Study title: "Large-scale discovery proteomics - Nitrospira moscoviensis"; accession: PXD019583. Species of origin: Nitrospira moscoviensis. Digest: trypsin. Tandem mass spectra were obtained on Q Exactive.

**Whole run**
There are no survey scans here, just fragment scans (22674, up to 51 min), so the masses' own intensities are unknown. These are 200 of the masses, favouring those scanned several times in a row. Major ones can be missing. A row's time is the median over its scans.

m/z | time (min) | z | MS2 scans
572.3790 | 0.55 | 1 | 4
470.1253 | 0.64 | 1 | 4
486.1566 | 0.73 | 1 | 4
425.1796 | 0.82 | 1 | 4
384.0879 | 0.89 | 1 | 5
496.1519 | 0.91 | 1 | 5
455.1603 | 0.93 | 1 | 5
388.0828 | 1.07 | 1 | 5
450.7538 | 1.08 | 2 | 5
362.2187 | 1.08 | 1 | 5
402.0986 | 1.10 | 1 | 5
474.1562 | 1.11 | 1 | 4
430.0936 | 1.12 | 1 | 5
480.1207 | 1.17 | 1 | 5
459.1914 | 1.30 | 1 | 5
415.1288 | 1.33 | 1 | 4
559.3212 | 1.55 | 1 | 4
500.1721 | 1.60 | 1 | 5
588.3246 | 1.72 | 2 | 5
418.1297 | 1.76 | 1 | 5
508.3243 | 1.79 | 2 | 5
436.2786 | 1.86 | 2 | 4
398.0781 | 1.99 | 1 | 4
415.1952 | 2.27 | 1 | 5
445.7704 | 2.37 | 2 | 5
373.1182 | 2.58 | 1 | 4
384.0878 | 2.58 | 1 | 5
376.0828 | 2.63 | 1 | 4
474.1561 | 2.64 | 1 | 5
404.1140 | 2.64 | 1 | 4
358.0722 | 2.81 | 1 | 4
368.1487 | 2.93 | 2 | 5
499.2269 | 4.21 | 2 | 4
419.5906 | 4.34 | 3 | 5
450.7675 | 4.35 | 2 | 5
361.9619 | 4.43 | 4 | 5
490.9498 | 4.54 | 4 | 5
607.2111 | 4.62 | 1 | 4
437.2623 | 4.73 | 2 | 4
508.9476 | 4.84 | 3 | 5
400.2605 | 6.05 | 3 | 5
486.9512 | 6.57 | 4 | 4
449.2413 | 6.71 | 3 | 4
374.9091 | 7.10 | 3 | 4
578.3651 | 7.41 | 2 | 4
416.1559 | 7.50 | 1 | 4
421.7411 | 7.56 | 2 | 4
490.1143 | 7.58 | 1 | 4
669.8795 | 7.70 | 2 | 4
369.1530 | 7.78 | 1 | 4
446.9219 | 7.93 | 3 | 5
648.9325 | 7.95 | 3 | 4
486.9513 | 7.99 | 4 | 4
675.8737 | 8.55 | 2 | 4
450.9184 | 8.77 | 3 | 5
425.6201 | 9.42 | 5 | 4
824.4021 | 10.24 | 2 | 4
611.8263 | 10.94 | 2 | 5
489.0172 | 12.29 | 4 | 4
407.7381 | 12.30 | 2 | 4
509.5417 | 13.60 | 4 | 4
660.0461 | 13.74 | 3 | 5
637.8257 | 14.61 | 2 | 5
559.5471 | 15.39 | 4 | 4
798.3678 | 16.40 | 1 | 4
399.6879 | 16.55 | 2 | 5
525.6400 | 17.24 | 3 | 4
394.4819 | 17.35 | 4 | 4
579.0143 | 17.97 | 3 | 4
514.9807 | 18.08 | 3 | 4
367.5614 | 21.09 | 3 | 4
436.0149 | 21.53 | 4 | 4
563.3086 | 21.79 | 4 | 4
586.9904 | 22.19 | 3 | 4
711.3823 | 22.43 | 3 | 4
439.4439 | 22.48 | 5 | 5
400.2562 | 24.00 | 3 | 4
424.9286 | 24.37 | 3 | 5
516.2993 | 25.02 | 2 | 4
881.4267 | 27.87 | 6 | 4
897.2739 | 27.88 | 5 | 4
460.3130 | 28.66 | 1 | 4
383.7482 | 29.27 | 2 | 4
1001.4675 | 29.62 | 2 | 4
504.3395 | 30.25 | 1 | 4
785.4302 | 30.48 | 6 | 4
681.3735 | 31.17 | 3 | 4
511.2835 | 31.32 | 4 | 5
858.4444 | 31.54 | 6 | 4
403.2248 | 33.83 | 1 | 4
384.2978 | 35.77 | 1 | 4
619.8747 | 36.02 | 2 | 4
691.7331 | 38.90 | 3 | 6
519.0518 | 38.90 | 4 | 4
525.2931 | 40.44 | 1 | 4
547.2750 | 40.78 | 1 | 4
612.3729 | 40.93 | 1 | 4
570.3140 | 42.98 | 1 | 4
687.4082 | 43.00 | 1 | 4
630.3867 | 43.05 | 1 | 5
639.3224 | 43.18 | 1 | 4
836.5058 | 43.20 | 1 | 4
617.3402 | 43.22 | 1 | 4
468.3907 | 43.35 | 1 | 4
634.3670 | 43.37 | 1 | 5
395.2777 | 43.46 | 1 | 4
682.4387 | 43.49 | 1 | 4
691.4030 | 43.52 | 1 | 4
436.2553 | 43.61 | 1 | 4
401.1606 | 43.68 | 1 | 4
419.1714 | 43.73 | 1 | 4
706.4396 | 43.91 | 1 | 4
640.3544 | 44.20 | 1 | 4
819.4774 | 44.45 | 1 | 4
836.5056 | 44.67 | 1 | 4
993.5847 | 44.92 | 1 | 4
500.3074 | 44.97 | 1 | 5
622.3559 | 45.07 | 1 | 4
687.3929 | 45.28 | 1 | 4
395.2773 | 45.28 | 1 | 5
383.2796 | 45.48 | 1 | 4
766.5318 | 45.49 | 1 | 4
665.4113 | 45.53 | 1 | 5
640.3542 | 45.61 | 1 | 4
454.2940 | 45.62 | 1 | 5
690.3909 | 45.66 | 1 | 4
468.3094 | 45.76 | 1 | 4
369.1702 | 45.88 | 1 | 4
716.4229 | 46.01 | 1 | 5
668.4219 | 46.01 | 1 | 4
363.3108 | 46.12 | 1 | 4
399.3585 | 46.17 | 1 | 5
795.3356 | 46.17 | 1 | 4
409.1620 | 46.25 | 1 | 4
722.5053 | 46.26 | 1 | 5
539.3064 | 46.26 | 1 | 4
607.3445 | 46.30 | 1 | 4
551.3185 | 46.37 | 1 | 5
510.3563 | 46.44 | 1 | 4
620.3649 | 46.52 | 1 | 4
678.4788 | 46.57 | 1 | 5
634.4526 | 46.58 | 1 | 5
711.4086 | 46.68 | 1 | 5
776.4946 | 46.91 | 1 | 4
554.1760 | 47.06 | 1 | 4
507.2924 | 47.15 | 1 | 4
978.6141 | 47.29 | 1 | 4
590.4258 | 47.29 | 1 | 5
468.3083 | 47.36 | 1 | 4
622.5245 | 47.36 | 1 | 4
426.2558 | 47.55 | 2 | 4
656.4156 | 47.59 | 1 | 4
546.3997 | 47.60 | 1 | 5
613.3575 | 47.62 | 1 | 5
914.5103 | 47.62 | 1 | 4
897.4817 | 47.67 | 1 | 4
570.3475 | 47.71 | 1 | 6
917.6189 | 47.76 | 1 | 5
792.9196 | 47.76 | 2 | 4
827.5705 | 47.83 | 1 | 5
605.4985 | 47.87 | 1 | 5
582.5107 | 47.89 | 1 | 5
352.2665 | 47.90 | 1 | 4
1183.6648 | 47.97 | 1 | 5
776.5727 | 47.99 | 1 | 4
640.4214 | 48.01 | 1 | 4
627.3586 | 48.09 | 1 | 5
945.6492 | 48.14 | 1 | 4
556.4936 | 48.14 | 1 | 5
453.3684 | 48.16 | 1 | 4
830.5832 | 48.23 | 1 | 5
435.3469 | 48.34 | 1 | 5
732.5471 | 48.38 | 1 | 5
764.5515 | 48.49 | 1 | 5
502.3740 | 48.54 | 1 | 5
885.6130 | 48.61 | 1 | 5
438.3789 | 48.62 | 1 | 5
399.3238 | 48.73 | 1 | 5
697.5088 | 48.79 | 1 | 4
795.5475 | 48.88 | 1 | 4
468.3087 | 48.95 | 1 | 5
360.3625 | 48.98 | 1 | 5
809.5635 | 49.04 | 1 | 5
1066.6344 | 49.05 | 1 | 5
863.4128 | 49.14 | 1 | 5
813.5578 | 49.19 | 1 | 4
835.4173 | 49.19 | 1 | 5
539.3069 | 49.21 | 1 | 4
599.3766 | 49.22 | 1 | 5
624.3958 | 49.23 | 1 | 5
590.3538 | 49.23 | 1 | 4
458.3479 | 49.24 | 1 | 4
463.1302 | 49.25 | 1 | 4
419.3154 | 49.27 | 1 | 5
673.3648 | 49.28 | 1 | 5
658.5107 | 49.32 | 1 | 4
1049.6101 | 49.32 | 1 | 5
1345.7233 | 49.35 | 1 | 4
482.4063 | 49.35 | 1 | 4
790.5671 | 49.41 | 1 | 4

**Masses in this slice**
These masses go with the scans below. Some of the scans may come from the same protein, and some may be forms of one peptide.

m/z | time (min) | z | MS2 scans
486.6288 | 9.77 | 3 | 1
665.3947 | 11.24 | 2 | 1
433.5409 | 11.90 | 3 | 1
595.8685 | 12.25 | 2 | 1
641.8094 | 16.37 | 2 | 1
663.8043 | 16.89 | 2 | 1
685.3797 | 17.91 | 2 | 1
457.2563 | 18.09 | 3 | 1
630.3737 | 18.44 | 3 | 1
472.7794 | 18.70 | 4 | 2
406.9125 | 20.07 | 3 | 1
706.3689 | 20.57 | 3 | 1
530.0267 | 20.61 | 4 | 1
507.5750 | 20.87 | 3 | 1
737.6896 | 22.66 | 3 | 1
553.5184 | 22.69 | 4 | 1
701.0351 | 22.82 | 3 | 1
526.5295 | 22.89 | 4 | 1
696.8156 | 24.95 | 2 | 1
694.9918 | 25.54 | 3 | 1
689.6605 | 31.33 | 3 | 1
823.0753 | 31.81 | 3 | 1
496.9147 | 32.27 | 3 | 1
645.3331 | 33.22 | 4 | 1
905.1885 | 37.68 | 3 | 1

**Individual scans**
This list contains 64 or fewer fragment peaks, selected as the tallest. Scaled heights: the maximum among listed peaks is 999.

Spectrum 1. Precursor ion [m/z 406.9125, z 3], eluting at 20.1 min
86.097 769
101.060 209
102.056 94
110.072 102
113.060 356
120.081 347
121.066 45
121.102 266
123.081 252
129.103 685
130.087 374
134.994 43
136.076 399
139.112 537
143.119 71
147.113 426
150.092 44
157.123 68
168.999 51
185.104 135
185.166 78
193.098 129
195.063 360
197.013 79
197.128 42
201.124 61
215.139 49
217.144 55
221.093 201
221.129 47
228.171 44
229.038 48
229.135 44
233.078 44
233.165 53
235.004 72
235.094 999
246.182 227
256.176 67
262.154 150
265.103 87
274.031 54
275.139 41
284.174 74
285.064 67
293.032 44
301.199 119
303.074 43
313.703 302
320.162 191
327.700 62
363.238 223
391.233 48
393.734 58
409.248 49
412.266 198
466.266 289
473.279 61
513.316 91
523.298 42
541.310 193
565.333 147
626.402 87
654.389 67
Possible sequences:
  [Formyl]-RVKELVGYVK - 0.75
Peak identities: 86.097 = immonium L/I, 129.103 = y1-H2O, 147.113 = y1, 136.076 = immonium Y, 130.087 = y1-NH3, 466.266 = y4, 246.182 = y2, 412.266 = b3, 541.310 = b4, 320.162 = internal VGY, 262.154 = b4-H2O^2+, 565.333 = y5, 185.104 = b1, 102.056 = immonium E, 513.316 = a4, 626.402 = a5, 284.174 = b2, 256.176 = a2, 654.389 = b5, 327.700 = b5^2+, 409.248 = y3, 391.233 = y3-H2O, 228.171 = y2-H2O, 523.298 = b4-H2O

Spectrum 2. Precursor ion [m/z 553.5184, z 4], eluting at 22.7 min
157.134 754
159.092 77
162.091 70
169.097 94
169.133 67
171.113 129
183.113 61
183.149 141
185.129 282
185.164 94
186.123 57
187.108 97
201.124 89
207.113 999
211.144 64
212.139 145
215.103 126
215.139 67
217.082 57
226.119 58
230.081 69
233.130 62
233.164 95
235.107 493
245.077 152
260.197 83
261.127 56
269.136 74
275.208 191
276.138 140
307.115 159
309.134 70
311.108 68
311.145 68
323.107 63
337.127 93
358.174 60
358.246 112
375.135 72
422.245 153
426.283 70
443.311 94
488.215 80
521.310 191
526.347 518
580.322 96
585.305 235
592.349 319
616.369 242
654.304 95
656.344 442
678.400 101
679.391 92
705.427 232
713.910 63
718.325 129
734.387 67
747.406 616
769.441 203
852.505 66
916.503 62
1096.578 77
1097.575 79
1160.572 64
Possible sequences:
  YAVDNKM[Oxidation]NVDEFLAYM[Oxidation]KK - 0.90
Peak identities: 207.113 = a2, 235.107 = b2, 656.344 = y5, 592.349 = y5-CH4SO, 585.305 = y4, 705.427 = y6-CH4SO, 769.441 = y6, 521.310 = y4-CH4SO, 275.208 = y2, 422.245 = y3, 358.246 = y3-CH4SO, 852.505 = y7-CH4SO, 1160.572 = y9, 916.503 = y7, 358.174 = internal DNK

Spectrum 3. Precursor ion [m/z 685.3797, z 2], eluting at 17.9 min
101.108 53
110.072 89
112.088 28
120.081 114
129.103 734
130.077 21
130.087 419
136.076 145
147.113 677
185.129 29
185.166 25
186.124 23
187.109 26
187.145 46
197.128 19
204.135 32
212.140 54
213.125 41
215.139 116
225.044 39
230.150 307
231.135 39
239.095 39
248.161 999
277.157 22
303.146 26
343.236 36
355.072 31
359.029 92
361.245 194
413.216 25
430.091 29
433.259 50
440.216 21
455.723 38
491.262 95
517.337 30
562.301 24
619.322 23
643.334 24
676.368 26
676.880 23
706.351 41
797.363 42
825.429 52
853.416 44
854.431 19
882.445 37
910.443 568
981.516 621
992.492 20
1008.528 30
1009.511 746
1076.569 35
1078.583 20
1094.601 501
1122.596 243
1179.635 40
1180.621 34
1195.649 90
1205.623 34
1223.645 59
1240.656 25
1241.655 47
Possible sequences:
  LYREGSFGVITK - 0.99
Peak identities: 248.161 = y2, 1009.511 = b9, 129.103 = y1-H2O, 147.113 = y1, 981.516 = a9, 910.443 = b8, 1094.601 = a10, 130.087 = y1-NH3, 230.150 = y2-H2O, 1122.596 = b10, 361.245 = y3, 136.076 = immonium Y, 215.139 = internal IT, 120.081 = immonium F, 1195.649 = a11, 1223.645 = b11, 101.108 = immonium K, 825.429 = a7, 433.259 = b3, 187.145 = internal IT-CO, 853.416 = b7, 706.351 = b6, 231.135 = y2-NH3, 455.723 = b8^2+, 882.445 = a8, 343.236 = y3-H2O, 1076.569 = y10-NH3, 1205.623 = b11-H2O, 517.337 = y5, 112.088 = immonium R-NH3, 676.368 = parent-H2O^2+, 562.301 = b4, 619.322 = b5, 277.157 = b2, 992.492 = b9-NH3, 197.128 = internal IT-H2O

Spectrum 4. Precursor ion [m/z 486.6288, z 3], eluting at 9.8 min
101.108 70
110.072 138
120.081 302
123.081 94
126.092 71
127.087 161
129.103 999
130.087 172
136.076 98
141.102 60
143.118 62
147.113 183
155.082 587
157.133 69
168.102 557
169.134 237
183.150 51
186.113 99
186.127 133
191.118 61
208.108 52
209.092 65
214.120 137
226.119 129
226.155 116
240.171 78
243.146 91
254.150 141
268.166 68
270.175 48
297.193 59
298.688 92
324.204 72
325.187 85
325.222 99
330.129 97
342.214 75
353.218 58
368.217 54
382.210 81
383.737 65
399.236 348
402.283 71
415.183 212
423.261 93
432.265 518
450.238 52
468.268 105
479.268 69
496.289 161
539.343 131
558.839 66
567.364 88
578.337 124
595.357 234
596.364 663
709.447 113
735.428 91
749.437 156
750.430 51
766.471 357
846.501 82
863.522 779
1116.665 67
Possible sequences:
  KNVGPVPGIGHRVK - 0.99
Peak identities: 129.103 = y1-H2O, 863.522 = y8, 596.364 = y5, 155.082 = internal GP, 432.265 = y8^2+, 766.471 = y7, 399.236 = b4, 595.357 = b6, 147.113 = y1, 130.087 = y1-NH3, 496.289 = b5, 127.087 = internal GP-CO, 749.437 = b8, 254.150 = internal VGP, 110.072 = immonium H, 214.120 = internal NV, 539.343 = y4, 226.119 = b2-NH3, 709.447 = y6, 298.688 = y5^2+, 243.146 = b2, 567.364 = a6, 325.187 = b3-NH3, 846.501 = y8-NH3, 382.210 = b4-NH3, 342.214 = b3, 324.204 = b3-H2O, 402.283 = y3, 101.108 = a1, 268.166 = internal PGI, 1116.665 = y11, 558.839 = y11^2+, 383.737 = y7^2+, 191.118 = b4-H2O^2+, 353.218 = internal VGPV, 270.175 = y4^2+

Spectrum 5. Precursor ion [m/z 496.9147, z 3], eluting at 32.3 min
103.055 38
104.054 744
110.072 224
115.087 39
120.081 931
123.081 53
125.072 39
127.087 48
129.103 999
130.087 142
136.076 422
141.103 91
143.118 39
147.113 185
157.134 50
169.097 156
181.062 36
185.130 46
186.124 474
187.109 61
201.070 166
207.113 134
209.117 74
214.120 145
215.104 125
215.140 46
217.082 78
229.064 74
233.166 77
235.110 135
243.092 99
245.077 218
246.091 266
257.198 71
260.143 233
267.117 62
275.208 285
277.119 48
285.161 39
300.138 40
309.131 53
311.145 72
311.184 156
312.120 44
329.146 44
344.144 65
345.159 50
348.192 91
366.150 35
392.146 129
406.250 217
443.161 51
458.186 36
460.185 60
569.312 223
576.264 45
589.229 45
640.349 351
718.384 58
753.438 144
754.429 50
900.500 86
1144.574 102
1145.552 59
Possible sequences:
  MNVDEFLAYMKK - 0.99
Peak identities: 129.103 = y1-H2O, 120.081 = immonium F, 104.054 = immonium M, 186.124 = internal NV-CO, 136.076 = immonium Y, 640.349 = y5, 275.208 = y2, 246.091 = b2, 260.143 = internal MK, 569.312 = y4, 245.077 = internal DE, 406.250 = y3, 147.113 = y1, 214.120 = internal NV, 753.438 = y6, 130.087 = y1-NH3, 235.110 = internal AY, 207.113 = internal AY-CO, 392.146 = internal DEF, 215.104 = internal VD, 1144.574 = y9, 348.192 = internal LAY, 900.500 = y7, 217.082 = internal DE-CO, 229.064 = b2-NH3, 257.198 = y2-H2O, 344.144 = internal VDE, 187.109 = internal VD-CO, 460.185 = b4, 443.161 = b4-NH3, 345.159 = b3, 157.134 = internal LA-CO, 277.119 = internal EF, 185.130 = internal LA, 589.229 = b5, 329.146 = internal NVD, 285.161 = y4^2+, 458.186 = internal NVDE, 366.150 = internal AYM

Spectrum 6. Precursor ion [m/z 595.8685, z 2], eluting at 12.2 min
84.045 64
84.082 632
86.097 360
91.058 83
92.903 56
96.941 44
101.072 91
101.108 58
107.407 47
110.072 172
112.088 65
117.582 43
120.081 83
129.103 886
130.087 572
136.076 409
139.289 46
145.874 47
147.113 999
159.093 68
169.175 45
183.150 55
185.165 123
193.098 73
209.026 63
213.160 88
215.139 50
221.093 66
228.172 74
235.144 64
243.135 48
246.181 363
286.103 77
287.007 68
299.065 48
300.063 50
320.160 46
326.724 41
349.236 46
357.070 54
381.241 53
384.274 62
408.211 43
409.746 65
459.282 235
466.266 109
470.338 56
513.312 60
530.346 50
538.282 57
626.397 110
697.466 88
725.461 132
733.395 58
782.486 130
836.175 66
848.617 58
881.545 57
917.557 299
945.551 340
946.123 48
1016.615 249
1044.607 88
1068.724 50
Possible sequences:
  RVKELVGYVK - 0.99
Peak identities: 147.113 = y1, 129.103 = y1-H2O, 84.082 = immonium K-NH3, 130.087 = y1-NH3, 136.076 = immonium Y, 246.181 = y2, 86.097 = immonium L/I, 945.551 = b8, 917.557 = y8-H2O, 1016.615 = y9-H2O, 459.282 = y8-H2O^2+, 725.461 = b6, 782.486 = b7, 185.165 = internal LV-CO, 626.397 = b5, 466.266 = y4, 213.160 = internal LV, 1044.607 = b9, 228.172 = y2-H2O, 193.098 = internal GY-CO, 221.093 = internal GY, 112.088 = immonium R-NH3, 84.045 = immonium E-H2O, 384.274 = b3, 513.312 = b4, 101.108 = immonium K, 215.139 = internal EL-CO, 243.135 = internal EL, 320.160 = internal VGY

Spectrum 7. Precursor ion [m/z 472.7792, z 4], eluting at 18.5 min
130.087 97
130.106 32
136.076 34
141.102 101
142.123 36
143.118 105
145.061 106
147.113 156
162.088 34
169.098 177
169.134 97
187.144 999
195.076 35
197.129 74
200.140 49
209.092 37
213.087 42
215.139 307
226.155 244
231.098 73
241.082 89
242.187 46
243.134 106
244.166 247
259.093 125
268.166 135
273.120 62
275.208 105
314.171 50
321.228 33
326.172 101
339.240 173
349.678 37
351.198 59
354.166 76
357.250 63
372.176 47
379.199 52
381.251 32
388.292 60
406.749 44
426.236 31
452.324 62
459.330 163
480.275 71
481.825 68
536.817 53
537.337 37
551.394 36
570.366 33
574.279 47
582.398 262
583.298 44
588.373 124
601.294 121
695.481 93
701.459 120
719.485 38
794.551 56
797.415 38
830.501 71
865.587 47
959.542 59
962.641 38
Possible sequences:
  SGQAKEPVEPAVLPKLPK - 0.99
Peak identities: 582.398 = y5, 244.166 = y2, 226.155 = y2-H2O, 339.240 = y3-H2O, 147.113 = y1, 268.166 = internal PAV, 601.294 = b6, 145.061 = b2, 326.172 = internal EPV, 130.087 = y1-NH3, 695.481 = y6, 481.825 = y9^2+, 357.250 = y3, 273.120 = b3, 452.324 = internal LPKL, 794.551 = y7, 865.587 = y8, 962.641 = y9, 797.415 = b8, 349.678 = b7^2+, 537.337 = y10-H2O^2+, 381.251 = internal PAVL, 426.236 = internal AKEP

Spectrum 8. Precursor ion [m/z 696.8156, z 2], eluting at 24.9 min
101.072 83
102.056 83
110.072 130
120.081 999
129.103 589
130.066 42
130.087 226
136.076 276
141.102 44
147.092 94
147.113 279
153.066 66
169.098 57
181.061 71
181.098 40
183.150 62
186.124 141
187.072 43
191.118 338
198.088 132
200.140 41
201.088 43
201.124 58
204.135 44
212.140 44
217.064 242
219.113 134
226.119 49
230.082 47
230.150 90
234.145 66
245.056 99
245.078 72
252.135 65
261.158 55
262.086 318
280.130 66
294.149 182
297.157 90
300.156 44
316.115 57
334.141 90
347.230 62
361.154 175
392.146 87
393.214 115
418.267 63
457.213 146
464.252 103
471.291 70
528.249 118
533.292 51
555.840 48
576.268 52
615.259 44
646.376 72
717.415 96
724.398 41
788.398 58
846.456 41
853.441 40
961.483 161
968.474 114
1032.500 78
Possible sequences:
  M[Oxidation]NVDEFLAYM[Oxidation]K - 0.99
Peak identities: 120.081 = immonium F, 129.103 = y1-H2O, 262.086 = b2, 147.113 = y1, 136.076 = immonium Y, 130.087 = y1-NH3, 294.149 = y2, 361.154 = b3, 457.213 = y3, 198.088 = b2-CH4SO, 528.249 = y4, 393.214 = y3-CH4SO, 968.474 = y8-CH4SO, 464.252 = y4-CH4SO, 245.056 = b2-NH3, 230.150 = y2-CH4SO, 297.157 = b3-CH4SO, 392.146 = internal DEF, 102.056 = immonium E, 788.398 = y6, 853.441 = y7-CH4SO

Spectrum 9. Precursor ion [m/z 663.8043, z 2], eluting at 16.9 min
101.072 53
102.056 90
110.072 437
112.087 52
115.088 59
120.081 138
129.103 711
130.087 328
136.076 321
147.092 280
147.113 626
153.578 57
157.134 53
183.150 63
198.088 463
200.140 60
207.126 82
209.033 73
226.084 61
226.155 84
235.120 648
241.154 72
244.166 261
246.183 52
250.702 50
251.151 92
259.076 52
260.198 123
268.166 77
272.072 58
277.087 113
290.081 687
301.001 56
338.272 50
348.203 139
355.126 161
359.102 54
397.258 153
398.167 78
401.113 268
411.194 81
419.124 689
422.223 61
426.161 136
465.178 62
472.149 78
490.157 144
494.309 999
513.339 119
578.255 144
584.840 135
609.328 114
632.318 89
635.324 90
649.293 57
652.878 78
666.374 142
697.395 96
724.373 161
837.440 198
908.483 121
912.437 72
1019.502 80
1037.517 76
Possible sequences:
  [Formyl]-GGM[Oxidation]EALDDPHIK - 0.85
Peak identities: 494.309 = y4, 129.103 = y1-H2O, 419.124 = b4, 290.081 = b3, 235.120 = internal PH, 147.113 = y1, 110.072 = immonium H, 130.087 = y1-NH3, 401.113 = b4-H2O, 837.440 = y7, 724.373 = y6, 355.126 = b4-CH4SO, 397.258 = y3, 490.157 = b5, 348.203 = internal PHI, 426.161 = b5-CH4SO, 260.198 = y2, 908.483 = y8, 609.328 = y5, 277.087 = internal M[Oxidation]E, 251.151 = internal HI, 102.056 = immonium E, 207.126 = internal PH-CO, 1019.502 = y9-H2O, 472.149 = b5-H2O, 1037.517 = y9, 226.084 = b3-CH4SO, 272.072 = b3-H2O, 259.076 = internal M[Oxidation]E-H2O

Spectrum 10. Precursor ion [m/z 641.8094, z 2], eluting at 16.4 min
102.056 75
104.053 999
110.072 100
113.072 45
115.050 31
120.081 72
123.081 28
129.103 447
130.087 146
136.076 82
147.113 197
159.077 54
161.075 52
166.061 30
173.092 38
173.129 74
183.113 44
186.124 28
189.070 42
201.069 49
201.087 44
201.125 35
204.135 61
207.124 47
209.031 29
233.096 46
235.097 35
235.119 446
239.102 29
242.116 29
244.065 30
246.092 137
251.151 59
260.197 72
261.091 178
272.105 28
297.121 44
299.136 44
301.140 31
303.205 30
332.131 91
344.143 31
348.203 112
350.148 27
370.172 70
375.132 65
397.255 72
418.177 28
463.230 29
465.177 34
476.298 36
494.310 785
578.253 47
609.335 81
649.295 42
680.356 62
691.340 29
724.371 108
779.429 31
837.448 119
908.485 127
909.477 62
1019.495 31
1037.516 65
Against scan 9, this peptide measures about 43.99 Da lighter. Recurring here: scan 9's y2, y3, y4, y5, y6, y7, y8 and y9. Moved by the same mass: that scan's b3 to 246.092, b4 to 375.132.
Possible sequences:
  GGMEALDDPHIK - 0.99
Peak identities: 104.053 = immonium M, 494.310 = y4, 129.103 = y1-H2O, 235.119 = internal PH, 147.113 = y1, 261.091 = internal ME, 130.087 = y1-NH3, 246.092 = b3, 908.485 = y8, 837.448 = y7, 348.203 = internal PHI, 724.371 = y6, 110.072 = immonium H, 332.131 = internal MEA, 609.335 = y5, 102.056 = immonium E, 260.197 = y2, 397.255 = y3, 1037.516 = y9, 375.132 = b4, 251.151 = internal HI, 161.075 = internal GM-CO, 207.124 = internal PH-CO, 233.096 = internal ME-CO, 201.087 = internal EA, 189.070 = internal GM, 173.092 = internal EA-CO, 476.298 = y4-H2O, 465.177 = internal DDPH, 115.050 = b2, 344.143 = internal LDD, 463.230 = internal DPHI, 350.148 = internal DPH

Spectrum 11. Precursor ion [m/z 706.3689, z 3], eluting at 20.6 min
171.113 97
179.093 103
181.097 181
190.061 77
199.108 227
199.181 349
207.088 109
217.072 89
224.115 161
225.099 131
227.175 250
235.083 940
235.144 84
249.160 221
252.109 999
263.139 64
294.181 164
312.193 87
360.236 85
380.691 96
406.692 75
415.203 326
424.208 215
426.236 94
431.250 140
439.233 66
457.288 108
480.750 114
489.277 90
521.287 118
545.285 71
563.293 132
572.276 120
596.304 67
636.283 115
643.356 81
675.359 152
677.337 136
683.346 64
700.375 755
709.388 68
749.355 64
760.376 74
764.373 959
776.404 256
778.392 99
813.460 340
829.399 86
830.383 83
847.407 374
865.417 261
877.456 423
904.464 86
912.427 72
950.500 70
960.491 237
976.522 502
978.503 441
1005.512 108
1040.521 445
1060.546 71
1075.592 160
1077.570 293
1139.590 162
Possible sequences:
  NHPTINTSLVYIGADRAM[Oxidation]K - 0.99
Peak identities: 252.109 = b2, 764.373 = y7, 235.083 = b2-NH3, 700.375 = y7-CH4SO, 976.522 = y9-CH4SO, 1040.521 = y9, 978.503 = b9, 877.456 = y8, 847.407 = b8-H2O, 813.460 = y8-CH4SO, 1077.570 = b10, 865.417 = b8, 960.491 = b9-H2O, 199.108 = internal PT, 424.208 = b8-H2O^2+, 181.097 = internal PT-H2O, 294.181 = internal PTI-H2O, 1139.590 = y10, 224.115 = a2, 1075.592 = y10-CH4SO, 677.337 = b6, 563.293 = b5, 521.287 = y4, 480.750 = b9-H2O^2+, 457.288 = y4-CH4SO, 778.392 = b7, 171.113 = internal IG, 380.691 = b7-H2O^2+, 426.236 = internal PTIN, 312.193 = internal PTI, 235.144 = internal VY-CO, 643.356 = y6-CH4SO, 760.376 = b7-H2O, 1060.546 = b10-NH3, 545.285 = b5-H2O, 950.500 = a9, 439.233 = y8^2+, 263.139 = internal VY

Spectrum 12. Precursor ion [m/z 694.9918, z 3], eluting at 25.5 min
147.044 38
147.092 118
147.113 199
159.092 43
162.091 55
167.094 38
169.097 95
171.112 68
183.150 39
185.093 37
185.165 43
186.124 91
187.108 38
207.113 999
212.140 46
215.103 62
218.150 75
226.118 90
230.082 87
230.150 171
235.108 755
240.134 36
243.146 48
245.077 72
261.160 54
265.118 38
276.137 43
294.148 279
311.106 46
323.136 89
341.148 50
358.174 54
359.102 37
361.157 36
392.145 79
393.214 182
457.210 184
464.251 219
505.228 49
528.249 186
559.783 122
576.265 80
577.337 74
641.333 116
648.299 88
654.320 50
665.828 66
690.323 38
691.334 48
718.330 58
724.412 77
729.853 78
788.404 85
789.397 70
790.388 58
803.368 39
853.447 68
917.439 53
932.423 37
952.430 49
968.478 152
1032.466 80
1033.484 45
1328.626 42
Compared with scan 2, this peptide measures about 128.09 Da lighter. The peaks in common include that scan's b2. Moved by the same mass: scan 2's y2 to 147.113 (y1 here), y3 to 294.148 (y2 here), y4 to 457.210 (y3 here), y5 to 528.249 (y4 here), y7 to 788.404 (y6 here).
Possible sequences:
  YAVDNKM[Oxidation]NVDEFLAYM[Oxidation]K - 0.99
Peak identities: 207.113 = a2, 235.108 = b2, 294.148 = y2, 464.251 = y4-CH4SO, 147.113 = y1, 528.249 = y4, 457.210 = y3, 393.214 = y3-CH4SO, 230.150 = y2-CH4SO, 968.478 = y8-CH4SO, 641.333 = y5, 788.404 = y6, 1032.466 = y8, 392.145 = internal DEF, 577.337 = y5-CH4SO, 245.077 = internal DE, 171.112 = internal AV, 853.447 = y7-CH4SO, 215.103 = internal VD, 358.174 = internal DNK, 261.160 = internal FL, 917.439 = y7, 505.228 = internal DEFL, 952.430 = b8, 691.334 = b6, 243.146 = internal NK, 311.106 = internal YM[Oxidation], 1033.484 = b9-H2O, 276.137 = y2-H2O, 1328.626 = y11-CH4SO, 187.108 = internal VD-CO, 361.157 = internal M[Oxidation]NV

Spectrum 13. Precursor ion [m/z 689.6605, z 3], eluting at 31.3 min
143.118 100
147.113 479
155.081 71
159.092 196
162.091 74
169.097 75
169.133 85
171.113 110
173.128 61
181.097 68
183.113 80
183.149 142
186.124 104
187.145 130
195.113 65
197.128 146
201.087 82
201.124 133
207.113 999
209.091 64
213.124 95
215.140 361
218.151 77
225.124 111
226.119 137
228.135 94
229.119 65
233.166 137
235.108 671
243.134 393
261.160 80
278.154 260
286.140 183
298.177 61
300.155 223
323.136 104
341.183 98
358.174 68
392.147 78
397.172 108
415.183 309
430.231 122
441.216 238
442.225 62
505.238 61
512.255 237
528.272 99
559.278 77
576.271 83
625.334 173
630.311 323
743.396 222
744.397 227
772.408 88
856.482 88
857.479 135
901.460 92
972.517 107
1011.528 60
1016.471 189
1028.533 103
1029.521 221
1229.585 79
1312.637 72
Compared with scan 12, the neutral mass is about 15.99 Da lighter. Shared peaks include that scan's b2 and y1. Shifted by that mass: scan 12's y2 to 278.154, y3 to 441.216, y4 to 512.255, y5 to 625.334, y6 to 772.408.
Possible sequences:
  YAVDNKM[Oxidation]NVDEFLAYMK - 0.99
Peak identities: 207.113 = a2, 235.108 = b2, 147.113 = y1, 278.154 = y2, 441.216 = y3, 512.255 = y4, 1016.471 = y8, 286.140 = internal AVD, 625.334 = y5, 901.460 = y7, 772.408 = y6, 1229.585 = y10, 392.147 = internal DEF, 358.174 = internal DNK, 442.225 = y7-H2O^2+

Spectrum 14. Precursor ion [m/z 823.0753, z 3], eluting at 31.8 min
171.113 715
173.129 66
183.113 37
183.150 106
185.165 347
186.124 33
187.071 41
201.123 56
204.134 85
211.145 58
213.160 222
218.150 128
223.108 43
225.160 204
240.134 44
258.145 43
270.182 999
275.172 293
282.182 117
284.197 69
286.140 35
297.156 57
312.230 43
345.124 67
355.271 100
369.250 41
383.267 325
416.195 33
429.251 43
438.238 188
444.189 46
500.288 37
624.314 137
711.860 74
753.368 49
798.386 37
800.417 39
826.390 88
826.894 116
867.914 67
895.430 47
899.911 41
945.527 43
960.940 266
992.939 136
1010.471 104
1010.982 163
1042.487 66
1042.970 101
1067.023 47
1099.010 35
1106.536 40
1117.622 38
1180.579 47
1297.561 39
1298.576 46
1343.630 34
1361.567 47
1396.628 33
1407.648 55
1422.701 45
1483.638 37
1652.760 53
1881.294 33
Possible sequences:
  AVVIVGEM[Oxidation]GGDLEERAAEWYGAK at M+1 - 0.99
Peak identities: 270.182 = b3, 171.113 = b2, 185.165 = internal VI-CO, 383.267 = b4, 275.172 = y3, 960.940 = y18-CH4SO^2+, 213.160 = internal VI, 438.238 = y4, 624.314 = y5, 992.939 = y18^2+, 218.150 = y2, 826.894 = y15^2+ M+1, 355.271 = a4, 826.390 = y15^2+, 711.860 = y12^2+, 867.914 = y16-CH4SO^2+, 201.123 = y2-NH3, 1180.579 = y10, 895.430 = y8, 1067.023 = y20-CH4SO^2+, 1422.701 = y12, 258.145 = y3-NH3, 312.230 = internal VVI, 187.071 = internal GE, 369.250 = internal VIVG, 899.911 = y16^2+, 1099.010 = y20^2+, 286.140 = internal VGE

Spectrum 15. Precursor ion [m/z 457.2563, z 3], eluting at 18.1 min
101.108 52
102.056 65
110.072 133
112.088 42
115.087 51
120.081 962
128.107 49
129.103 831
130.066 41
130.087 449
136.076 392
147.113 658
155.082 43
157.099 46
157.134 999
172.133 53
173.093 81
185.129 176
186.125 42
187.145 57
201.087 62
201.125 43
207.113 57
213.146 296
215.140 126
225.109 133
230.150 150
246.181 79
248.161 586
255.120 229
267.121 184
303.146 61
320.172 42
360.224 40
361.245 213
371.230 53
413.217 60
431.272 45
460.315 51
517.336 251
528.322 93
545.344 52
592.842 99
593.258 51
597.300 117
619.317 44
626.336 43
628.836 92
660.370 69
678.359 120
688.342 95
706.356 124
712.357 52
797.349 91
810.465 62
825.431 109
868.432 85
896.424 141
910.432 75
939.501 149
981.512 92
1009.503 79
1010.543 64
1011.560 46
The same neutral mass as scan 3, at another charge and at about the same time. Recurring here: that scan's b5, b6, b8, b9, y1, y2, y3 and y5.
Possible sequences:
  LYREGSFGVITK - 0.99
Peak identities: 120.081 = immonium F, 129.103 = y1-H2O, 147.113 = y1, 248.161 = y2, 130.087 = y1-NH3, 136.076 = immonium Y, 517.336 = y5, 361.245 = y3, 230.150 = y2-H2O, 215.140 = internal IT, 706.356 = b6, 678.359 = a6, 688.342 = b6-H2O, 981.512 = a9, 628.836 = y11^2+, 1009.503 = b9, 910.432 = b8, 102.056 = immonium E, 187.145 = internal IT-CO, 371.230 = internal GVIT, 101.108 = immonium K, 460.315 = y4, 157.099 = internal GV, 619.317 = b5, 112.088 = immonium R-NH3, 320.172 = internal YR

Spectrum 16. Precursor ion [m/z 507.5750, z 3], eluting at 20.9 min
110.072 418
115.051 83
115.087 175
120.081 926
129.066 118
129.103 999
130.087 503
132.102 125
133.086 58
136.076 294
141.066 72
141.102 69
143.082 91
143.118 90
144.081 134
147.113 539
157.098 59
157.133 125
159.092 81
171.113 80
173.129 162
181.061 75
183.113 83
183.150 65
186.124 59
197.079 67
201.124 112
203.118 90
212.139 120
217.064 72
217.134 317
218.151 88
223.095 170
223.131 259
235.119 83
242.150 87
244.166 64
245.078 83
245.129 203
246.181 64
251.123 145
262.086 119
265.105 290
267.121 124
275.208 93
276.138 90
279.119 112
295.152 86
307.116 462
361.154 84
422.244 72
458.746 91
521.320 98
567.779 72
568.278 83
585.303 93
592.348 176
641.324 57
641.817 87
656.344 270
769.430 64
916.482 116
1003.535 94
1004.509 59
Against scan 8, this peptide measures about 128.09 Da heavier. The peaks in common include scan 8's b2, b3 and y1. Shifted by that mass: that scan's y2 to 422.244 (y3 here), y3 to 585.303 (y4 here), y4 to 656.344 (y5 here).
Possible sequences:
  M[Oxidation]NVDEFLAYM[Oxidation]KK - 0.99
Peak identities: 129.103 = y1-H2O, 120.081 = immonium F, 147.113 = y1, 130.087 = y1-NH3, 136.076 = immonium Y, 656.344 = y5, 592.348 = y5-CH4SO, 262.086 = b2, 585.303 = y4, 275.208 = y2, 458.746 = y7^2+, 361.154 = b3, 568.278 = y4-NH3, 422.244 = y3, 769.430 = y6

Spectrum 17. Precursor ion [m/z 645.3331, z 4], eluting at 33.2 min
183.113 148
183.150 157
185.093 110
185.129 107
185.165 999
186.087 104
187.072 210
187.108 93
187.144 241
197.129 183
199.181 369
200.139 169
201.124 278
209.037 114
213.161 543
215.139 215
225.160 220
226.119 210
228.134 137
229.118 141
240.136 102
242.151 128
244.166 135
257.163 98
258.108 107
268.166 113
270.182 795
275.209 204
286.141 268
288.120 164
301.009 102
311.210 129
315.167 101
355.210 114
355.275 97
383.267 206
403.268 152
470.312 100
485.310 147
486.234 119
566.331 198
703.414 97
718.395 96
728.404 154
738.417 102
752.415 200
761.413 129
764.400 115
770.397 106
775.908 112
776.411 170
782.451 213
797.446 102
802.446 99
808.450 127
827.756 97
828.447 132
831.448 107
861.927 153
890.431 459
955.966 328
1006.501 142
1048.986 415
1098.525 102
Possible sequences:
  AVVIVGEMGGDLEERAAEWYGAKK - 0.90
Peak identities: 270.182 = b3, 890.431 = y16^2+, 1048.986 = y19^2+, 955.966 = y17^2+, 286.141 = internal VGE, 383.267 = b4, 275.209 = y2, 752.415 = y6, 566.331 = y5, 776.411 = y13^2+ M+1, 861.927 = y15^2+, 403.268 = y4, 1006.501 = y9-NH3, 486.234 = internal EERA, 775.908 = y13^2+, 1098.525 = y20^2+, 257.163 = internal GAK

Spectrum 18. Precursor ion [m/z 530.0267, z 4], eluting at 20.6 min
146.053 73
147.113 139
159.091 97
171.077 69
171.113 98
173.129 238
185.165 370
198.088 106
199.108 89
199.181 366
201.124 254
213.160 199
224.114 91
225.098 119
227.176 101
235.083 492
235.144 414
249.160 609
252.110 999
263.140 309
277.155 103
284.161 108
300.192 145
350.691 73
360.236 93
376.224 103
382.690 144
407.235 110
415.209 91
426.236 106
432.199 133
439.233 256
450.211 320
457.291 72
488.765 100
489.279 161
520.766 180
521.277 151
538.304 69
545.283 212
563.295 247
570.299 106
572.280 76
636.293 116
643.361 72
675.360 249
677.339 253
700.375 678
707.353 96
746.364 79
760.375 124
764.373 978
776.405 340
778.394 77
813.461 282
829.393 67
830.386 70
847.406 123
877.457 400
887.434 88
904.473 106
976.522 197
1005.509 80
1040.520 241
The same neutral mass as scan 11, in a different charge state and at about the same time. Recurring here: that scan's b2, b5, b6, y7, y8, y8^2+ and y9.
Possible sequences:
  NHPTINTSLVYIGADRAM[Oxidation]K - 0.99
Peak identities: 252.110 = b2, 764.373 = y7, 700.375 = y7-CH4SO, 249.160 = internal YI-CO, 235.083 = b2-NH3, 235.144 = internal VY-CO, 877.457 = y8, 185.165 = internal LV-CO, 450.211 = b4, 263.140 = internal VY, 813.461 = y8-CH4SO, 439.233 = y8^2+, 201.124 = internal SL, 677.339 = b6, 563.295 = b5, 1040.520 = y9, 173.129 = internal SL-CO, 545.283 = b5-H2O, 213.160 = internal LV, 976.522 = y9-CH4SO, 520.766 = y9^2+, 300.192 = internal SLV, 382.690 = y7^2+, 147.113 = y1, 432.199 = b4-H2O, 760.375 = b7-H2O, 847.406 = b8-H2O, 407.235 = y8-CH4SO^2+, 570.299 = y10^2+, 426.236 = internal PTIN, 277.155 = internal YI, 376.224 = internal LVY, 488.765 = y9-CH4SO^2+, 171.113 = internal IG, 707.353 = y6, 224.114 = a2, 199.108 = internal PT, 746.364 = y7-H2O, 350.691 = y7-CH4SO^2+, 457.291 = y4-CH4SO
Another precursor seems to contribute: ILVSHADNFDTQTWERGK (4+, m/z 530.02): 227.176 = b2, 360.236 = y3, 489.279 = y4, 675.360 = y5, 776.405 = y6, 1005.509 = y8

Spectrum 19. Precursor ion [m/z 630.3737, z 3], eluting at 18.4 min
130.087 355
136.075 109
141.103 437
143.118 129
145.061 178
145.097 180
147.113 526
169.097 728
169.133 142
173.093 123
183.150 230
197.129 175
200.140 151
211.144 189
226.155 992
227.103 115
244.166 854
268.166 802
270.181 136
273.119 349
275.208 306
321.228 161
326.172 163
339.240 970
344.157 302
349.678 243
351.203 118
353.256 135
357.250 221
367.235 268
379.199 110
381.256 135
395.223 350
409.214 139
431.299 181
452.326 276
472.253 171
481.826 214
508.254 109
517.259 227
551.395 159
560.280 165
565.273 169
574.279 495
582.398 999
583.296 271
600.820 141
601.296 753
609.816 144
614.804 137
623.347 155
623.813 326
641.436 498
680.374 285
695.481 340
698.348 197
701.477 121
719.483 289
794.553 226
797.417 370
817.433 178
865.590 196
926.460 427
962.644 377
Possible sequences:
  SGQAKEPVEPAVLPKLPK at M+1 - 0.99
Peak identities: 582.398 = y5, 226.155 = y2-H2O, 339.240 = y3-H2O, 244.166 = y2, 268.166 = internal PAV, 601.296 = b6, 147.113 = y1, 926.460 = b9, 962.644 = y9, 797.417 = b8, 130.087 = y1-NH3, 273.119 = b3, 695.481 = y6, 344.157 = b4, 452.326 = internal LPKL, 349.678 = b7^2+, 794.553 = y7, 357.250 = y3, 481.826 = y9^2+, 698.348 = b7, 865.590 = y8, 145.061 = b2, 472.253 = b5, 326.172 = internal EPV

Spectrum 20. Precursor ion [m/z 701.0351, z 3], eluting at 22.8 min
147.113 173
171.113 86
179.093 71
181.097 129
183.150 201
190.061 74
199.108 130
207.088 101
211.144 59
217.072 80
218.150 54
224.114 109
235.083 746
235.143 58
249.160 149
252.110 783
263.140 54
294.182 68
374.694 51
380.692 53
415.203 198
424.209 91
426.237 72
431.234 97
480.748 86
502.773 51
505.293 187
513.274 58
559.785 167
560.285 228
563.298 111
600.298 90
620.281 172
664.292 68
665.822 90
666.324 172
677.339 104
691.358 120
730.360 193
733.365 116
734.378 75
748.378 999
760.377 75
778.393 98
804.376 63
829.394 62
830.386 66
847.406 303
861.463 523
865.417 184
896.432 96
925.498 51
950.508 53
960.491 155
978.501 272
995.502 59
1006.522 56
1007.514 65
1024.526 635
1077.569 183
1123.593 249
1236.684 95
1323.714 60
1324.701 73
Compared with scan 18, this peptide measures about 15.99 Da lighter. The peaks in common include that scan's b2, b5, b6 and y1. Shifted by that mass, divided by the ion's charge: that scan's y6 to 691.358, y7 to 748.378, y7^2+ to 374.694, y8 to 861.463, y8^2+ to 431.234.
Possible sequences:
  NHPTINTSLVYIGADRAMK - 0.98
Peak identities: 748.378 = y7, 252.110 = b2, 235.083 = b2-NH3, 1024.526 = y9, 861.463 = y8, 847.406 = b8-H2O, 978.501 = b9, 1123.593 = y10, 505.293 = y4, 865.417 = b8, 1077.569 = b10, 147.113 = y1, 960.491 = b9-H2O, 199.108 = internal PT, 181.097 = internal PT-H2O, 691.358 = y6, 563.298 = b5, 224.114 = a2, 677.339 = b6, 431.234 = y8^2+, 1236.684 = y11, 424.209 = b8-H2O^2+, 171.113 = internal IG, 480.748 = b9-H2O^2+, 760.377 = b7-H2O, 426.237 = internal PTIN, 1323.714 = y12, 235.143 = internal VY-CO, 1006.522 = y9-H2O, 263.140 = internal VY, 380.692 = b7-H2O^2+, 950.508 = a9, 374.694 = y7^2+, 925.498 = y17^2+

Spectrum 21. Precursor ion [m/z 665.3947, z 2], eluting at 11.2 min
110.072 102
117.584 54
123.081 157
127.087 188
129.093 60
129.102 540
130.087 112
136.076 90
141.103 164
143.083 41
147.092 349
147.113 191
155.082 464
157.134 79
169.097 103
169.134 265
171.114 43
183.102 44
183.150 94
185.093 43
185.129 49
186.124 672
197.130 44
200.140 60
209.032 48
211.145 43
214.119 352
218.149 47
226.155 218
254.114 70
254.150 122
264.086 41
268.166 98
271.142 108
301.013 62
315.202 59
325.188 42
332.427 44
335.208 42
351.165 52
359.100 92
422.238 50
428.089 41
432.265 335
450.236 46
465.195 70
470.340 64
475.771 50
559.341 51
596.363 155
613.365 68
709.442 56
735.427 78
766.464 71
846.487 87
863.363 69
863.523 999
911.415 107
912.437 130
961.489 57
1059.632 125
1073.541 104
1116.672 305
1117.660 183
Compared with scan 4, this peptide measures about 128.09 Da lighter. Shared peaks include scan 4's y1, y5, y6, y7, y8, y8^2+ and y11. Shifted by that mass: scan 4's b3 to 214.119 (b2 here), b4 to 271.142 (b3 here).
Possible sequences:
  NVGPVPGIGHRVK - 0.98
Peak identities: 863.523 = y8, 186.124 = a2, 129.102 = y1-H2O, 155.082 = internal GP, 214.119 = b2, 432.265 = y8^2+, 1116.672 = y11, 169.134 = internal PV-CO, 147.113 = y1, 127.087 = internal GP-CO, 596.363 = y5, 1059.632 = y10, 254.150 = internal VGP, 130.087 = y1-NH3, 271.142 = b3, 110.072 = immonium H, 268.166 = internal PGI, 846.487 = y8-NH3, 766.464 = y7, 254.114 = b3-NH3, 709.442 = y6, 351.165 = b4-NH3, 450.236 = b5-NH3, 197.130 = internal PV, 171.114 = internal GI, 325.188 = internal PGIG

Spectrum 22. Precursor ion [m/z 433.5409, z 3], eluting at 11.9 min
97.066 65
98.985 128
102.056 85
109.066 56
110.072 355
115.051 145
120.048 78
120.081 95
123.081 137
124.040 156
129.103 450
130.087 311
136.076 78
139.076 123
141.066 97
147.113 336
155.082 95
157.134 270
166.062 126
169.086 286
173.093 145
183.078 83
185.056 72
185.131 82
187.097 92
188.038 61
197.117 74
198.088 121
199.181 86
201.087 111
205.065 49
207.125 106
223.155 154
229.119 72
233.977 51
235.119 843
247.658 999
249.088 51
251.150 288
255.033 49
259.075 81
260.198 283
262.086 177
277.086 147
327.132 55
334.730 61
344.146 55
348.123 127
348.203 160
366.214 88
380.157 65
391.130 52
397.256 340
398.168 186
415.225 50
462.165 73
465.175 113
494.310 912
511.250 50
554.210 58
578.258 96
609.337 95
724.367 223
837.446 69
Compared with scan 10, the neutral mass is about 16.00 Da heavier. Recurring here: that scan's b2, y1, y2, y3, y4, y5, y6 and y7. Moved by the same mass: that scan's b3 to 262.086, b4 to 391.130.
Possible sequences:
  GGM[Oxidation]EALDDPHIK - 0.99
Peak identities: 247.658 = y4^2+, 494.310 = y4, 235.119 = internal PH, 129.103 = y1-H2O, 110.072 = immonium H, 397.256 = y3, 147.113 = y1, 130.087 = y1-NH3, 251.150 = internal HI, 260.198 = y2, 157.134 = internal AL-CO, 724.367 = y6, 398.168 = b5-CH4SO, 262.086 = b3, 348.203 = internal PHI, 223.155 = internal HI-CO, 277.086 = internal M[Oxidation]E, 115.051 = b2, 173.093 = internal EA-CO, 348.123 = internal M[Oxidation]EA, 198.088 = b3-CH4SO, 465.175 = internal DDPH, 201.087 = internal EA, 207.125 = internal PH-CO, 609.337 = y5, 102.056 = immonium E, 183.078 = internal EA-H2O, 185.131 = internal AL, 259.075 = internal M[Oxidation]E-H2O, 462.165 = b5, 229.119 = internal LD, 837.446 = y7, 344.146 = internal LDD, 327.132 = b4-CH4SO, 391.130 = b4, 511.250 = b6-CH4SO, 205.065 = internal GM[Oxidation]

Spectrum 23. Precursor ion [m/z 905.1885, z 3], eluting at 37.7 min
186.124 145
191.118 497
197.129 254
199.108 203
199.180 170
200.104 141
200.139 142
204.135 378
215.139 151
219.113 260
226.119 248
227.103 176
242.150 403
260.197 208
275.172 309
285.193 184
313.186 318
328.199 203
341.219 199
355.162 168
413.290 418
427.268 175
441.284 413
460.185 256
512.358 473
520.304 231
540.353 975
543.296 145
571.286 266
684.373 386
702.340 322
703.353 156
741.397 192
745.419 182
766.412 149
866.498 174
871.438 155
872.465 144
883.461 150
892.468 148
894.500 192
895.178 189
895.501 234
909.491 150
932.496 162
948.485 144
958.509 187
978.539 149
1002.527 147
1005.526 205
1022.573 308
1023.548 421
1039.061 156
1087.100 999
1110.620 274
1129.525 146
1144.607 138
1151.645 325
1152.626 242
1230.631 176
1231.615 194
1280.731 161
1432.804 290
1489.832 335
Possible sequences:
  KAGAIVPPTFGALGPAIKETYQELLK at M+1 - 0.90
Peak identities: 1087.100 = y20^2+, 540.353 = b6, 512.358 = a6, 1023.548 = y8, 413.290 = a5, 441.284 = b5, 242.150 = internal GAI, 1489.832 = y13, 1151.645 = y9, 313.186 = internal AGAI, 1022.573 = b11-NH3, 1432.804 = y12, 1110.620 = b12, 571.286 = internal PPTFGA, 226.119 = internal GPA, 895.501 = y7 M+1, 520.304 = b11^2+, 260.197 = y2, 1005.526 = y8-H2O, 328.199 = b4, 341.219 = internal GAIV, 894.500 = y7, 745.419 = y13^2+, 1280.731 = b14, 200.139 = b2, 200.104 = internal AGA

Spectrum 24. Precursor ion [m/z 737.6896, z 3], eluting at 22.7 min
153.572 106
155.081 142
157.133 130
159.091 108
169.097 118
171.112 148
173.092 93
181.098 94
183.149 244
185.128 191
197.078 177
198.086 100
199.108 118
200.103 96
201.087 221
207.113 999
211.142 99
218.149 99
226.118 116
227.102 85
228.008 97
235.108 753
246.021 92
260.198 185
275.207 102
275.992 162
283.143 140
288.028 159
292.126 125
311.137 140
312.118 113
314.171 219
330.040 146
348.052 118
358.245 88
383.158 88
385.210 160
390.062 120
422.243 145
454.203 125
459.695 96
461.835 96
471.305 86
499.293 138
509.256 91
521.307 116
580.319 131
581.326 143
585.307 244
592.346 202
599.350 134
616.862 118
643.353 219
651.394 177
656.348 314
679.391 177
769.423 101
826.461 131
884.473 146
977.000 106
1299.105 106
The same neutral mass as scan 2, at another charge and at about the same time. Shared peaks include scan 2's b2, y2, y3, y4, y5 and y6.
Possible sequences:
  YAVDNKM[Oxidation]NVDEFLAYM[Oxidation]KK - 0.90
Peak identities: 207.113 = a2, 235.108 = b2, 656.348 = y5, 585.307 = y4, 592.346 = y5-CH4SO, 422.243 = y3, 521.307 = y4-CH4SO, 275.207 = y2, 769.423 = y6, 358.245 = y3-CH4SO

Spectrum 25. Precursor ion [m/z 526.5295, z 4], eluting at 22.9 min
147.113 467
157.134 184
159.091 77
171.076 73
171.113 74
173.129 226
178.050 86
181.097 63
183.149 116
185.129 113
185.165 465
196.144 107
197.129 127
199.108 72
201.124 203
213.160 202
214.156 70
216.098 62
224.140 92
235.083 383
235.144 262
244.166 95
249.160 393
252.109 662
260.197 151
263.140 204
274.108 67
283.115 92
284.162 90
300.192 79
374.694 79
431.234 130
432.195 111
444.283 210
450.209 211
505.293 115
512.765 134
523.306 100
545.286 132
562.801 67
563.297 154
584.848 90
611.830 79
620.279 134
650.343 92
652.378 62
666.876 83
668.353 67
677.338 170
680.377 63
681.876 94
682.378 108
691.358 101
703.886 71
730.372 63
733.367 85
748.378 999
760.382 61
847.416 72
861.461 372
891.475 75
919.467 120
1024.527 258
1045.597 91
Possible sequences:
  NHPTINTSLVYIGADRAMK at M+2 - 0.99
Peak identities: 748.378 = y7, 252.109 = b2, 147.113 = y1, 185.165 = internal LV-CO, 235.083 = b2-NH3, 861.461 = y8, 235.144 = internal VY-CO, 1024.527 = y9, 173.129 = internal SL-CO, 450.209 = b4, 263.140 = internal VY, 201.124 = internal SL, 213.160 = internal LV, 677.338 = b6, 563.297 = b5, 512.765 = y9^2+, 545.286 = b5-H2O, 431.234 = y8^2+, 505.293 = y4, 432.195 = b4-H2O, 691.358 = y6, 374.694 = y7^2+, 300.192 = internal SLV, 171.113 = internal IG, 199.108 = internal PT, 847.416 = b8-H2O, 703.886 = y13-H2O^2+, 668.353 = b12-H2O^2+, 181.097 = internal PT-H2O, 730.372 = y7-H2O, 216.098 = internal NT, 760.382 = b7-H2O

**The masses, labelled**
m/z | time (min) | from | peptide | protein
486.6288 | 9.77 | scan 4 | KNVGPVPGIGHRVK | aclA
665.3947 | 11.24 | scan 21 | NVGPVPGIGHRVK | aclA
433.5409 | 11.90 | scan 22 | GGM[Oxidation]EALDDPHIK | aclA
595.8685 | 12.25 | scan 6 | RVKELVGYVK | aclA
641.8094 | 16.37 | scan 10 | GGMEALDDPHIK | aclA
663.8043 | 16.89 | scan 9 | [Formyl]-GGM[Oxidation]EALDDPHIK | aclA
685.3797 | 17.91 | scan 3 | LYREGSFGVITK | aclA
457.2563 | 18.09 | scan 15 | LYREGSFGVITK | aclA
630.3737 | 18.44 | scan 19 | SGQAKEPVEPAVLPKLPK at M+1 | aclA
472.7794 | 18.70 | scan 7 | SGQAKEPVEPAVLPKLPK | aclA
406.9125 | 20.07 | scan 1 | [Formyl]-RVKELVGYVK (uncertain) | aclA, if the peptide is right
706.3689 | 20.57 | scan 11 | NHPTINTSLVYIGADRAM[Oxidation]K | aclA
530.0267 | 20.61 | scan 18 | NHPTINTSLVYIGADRAM[Oxidation]K | aclA
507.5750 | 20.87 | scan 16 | M[Oxidation]NVDEFLAYM[Oxidation]KK | aclA
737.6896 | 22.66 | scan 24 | YAVDNKM[Oxidation]NVDEFLAYM[Oxidation]KK | aclA
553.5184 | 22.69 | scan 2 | YAVDNKM[Oxidation]NVDEFLAYM[Oxidation]KK | aclA
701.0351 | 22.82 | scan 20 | NHPTINTSLVYIGADRAMK | aclA
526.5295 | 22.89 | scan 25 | NHPTINTSLVYIGADRAMK at M+2 | aclA
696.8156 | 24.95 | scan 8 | M[Oxidation]NVDEFLAYM[Oxidation]K | aclA
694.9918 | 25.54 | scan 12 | YAVDNKM[Oxidation]NVDEFLAYM[Oxidation]K | aclA
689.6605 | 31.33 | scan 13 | YAVDNKM[Oxidation]NVDEFLAYMK | aclA
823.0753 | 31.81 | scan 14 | AVVIVGEM[Oxidation]GGDLEERAAEWYGAK at M+1 | aclA
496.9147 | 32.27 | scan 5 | MNVDEFLAYMKK | aclA
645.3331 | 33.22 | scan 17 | AVVIVGEMGGDLEERAAEWYGAKK | aclA
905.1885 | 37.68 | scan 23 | KAGAIVPPTFGALGPAIKETYQELLK at M+1 | aclA

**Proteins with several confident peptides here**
- Scans 2, 3, 4, 5, 6, 7, 8, 9, 10, 11, 12, 13, 14, 15, 16, 17, 18, 19, 20, 21, 22, 23, 24 and 25: 14 peptides of ATP citrate lyase, alpha subunit (aclA, A0A0K2G940). These scans cover residues 75-105, 164-175, 225-248, 295-338, 463-493 and 501-510 of its 606 residues. Scan 1 may belong here too.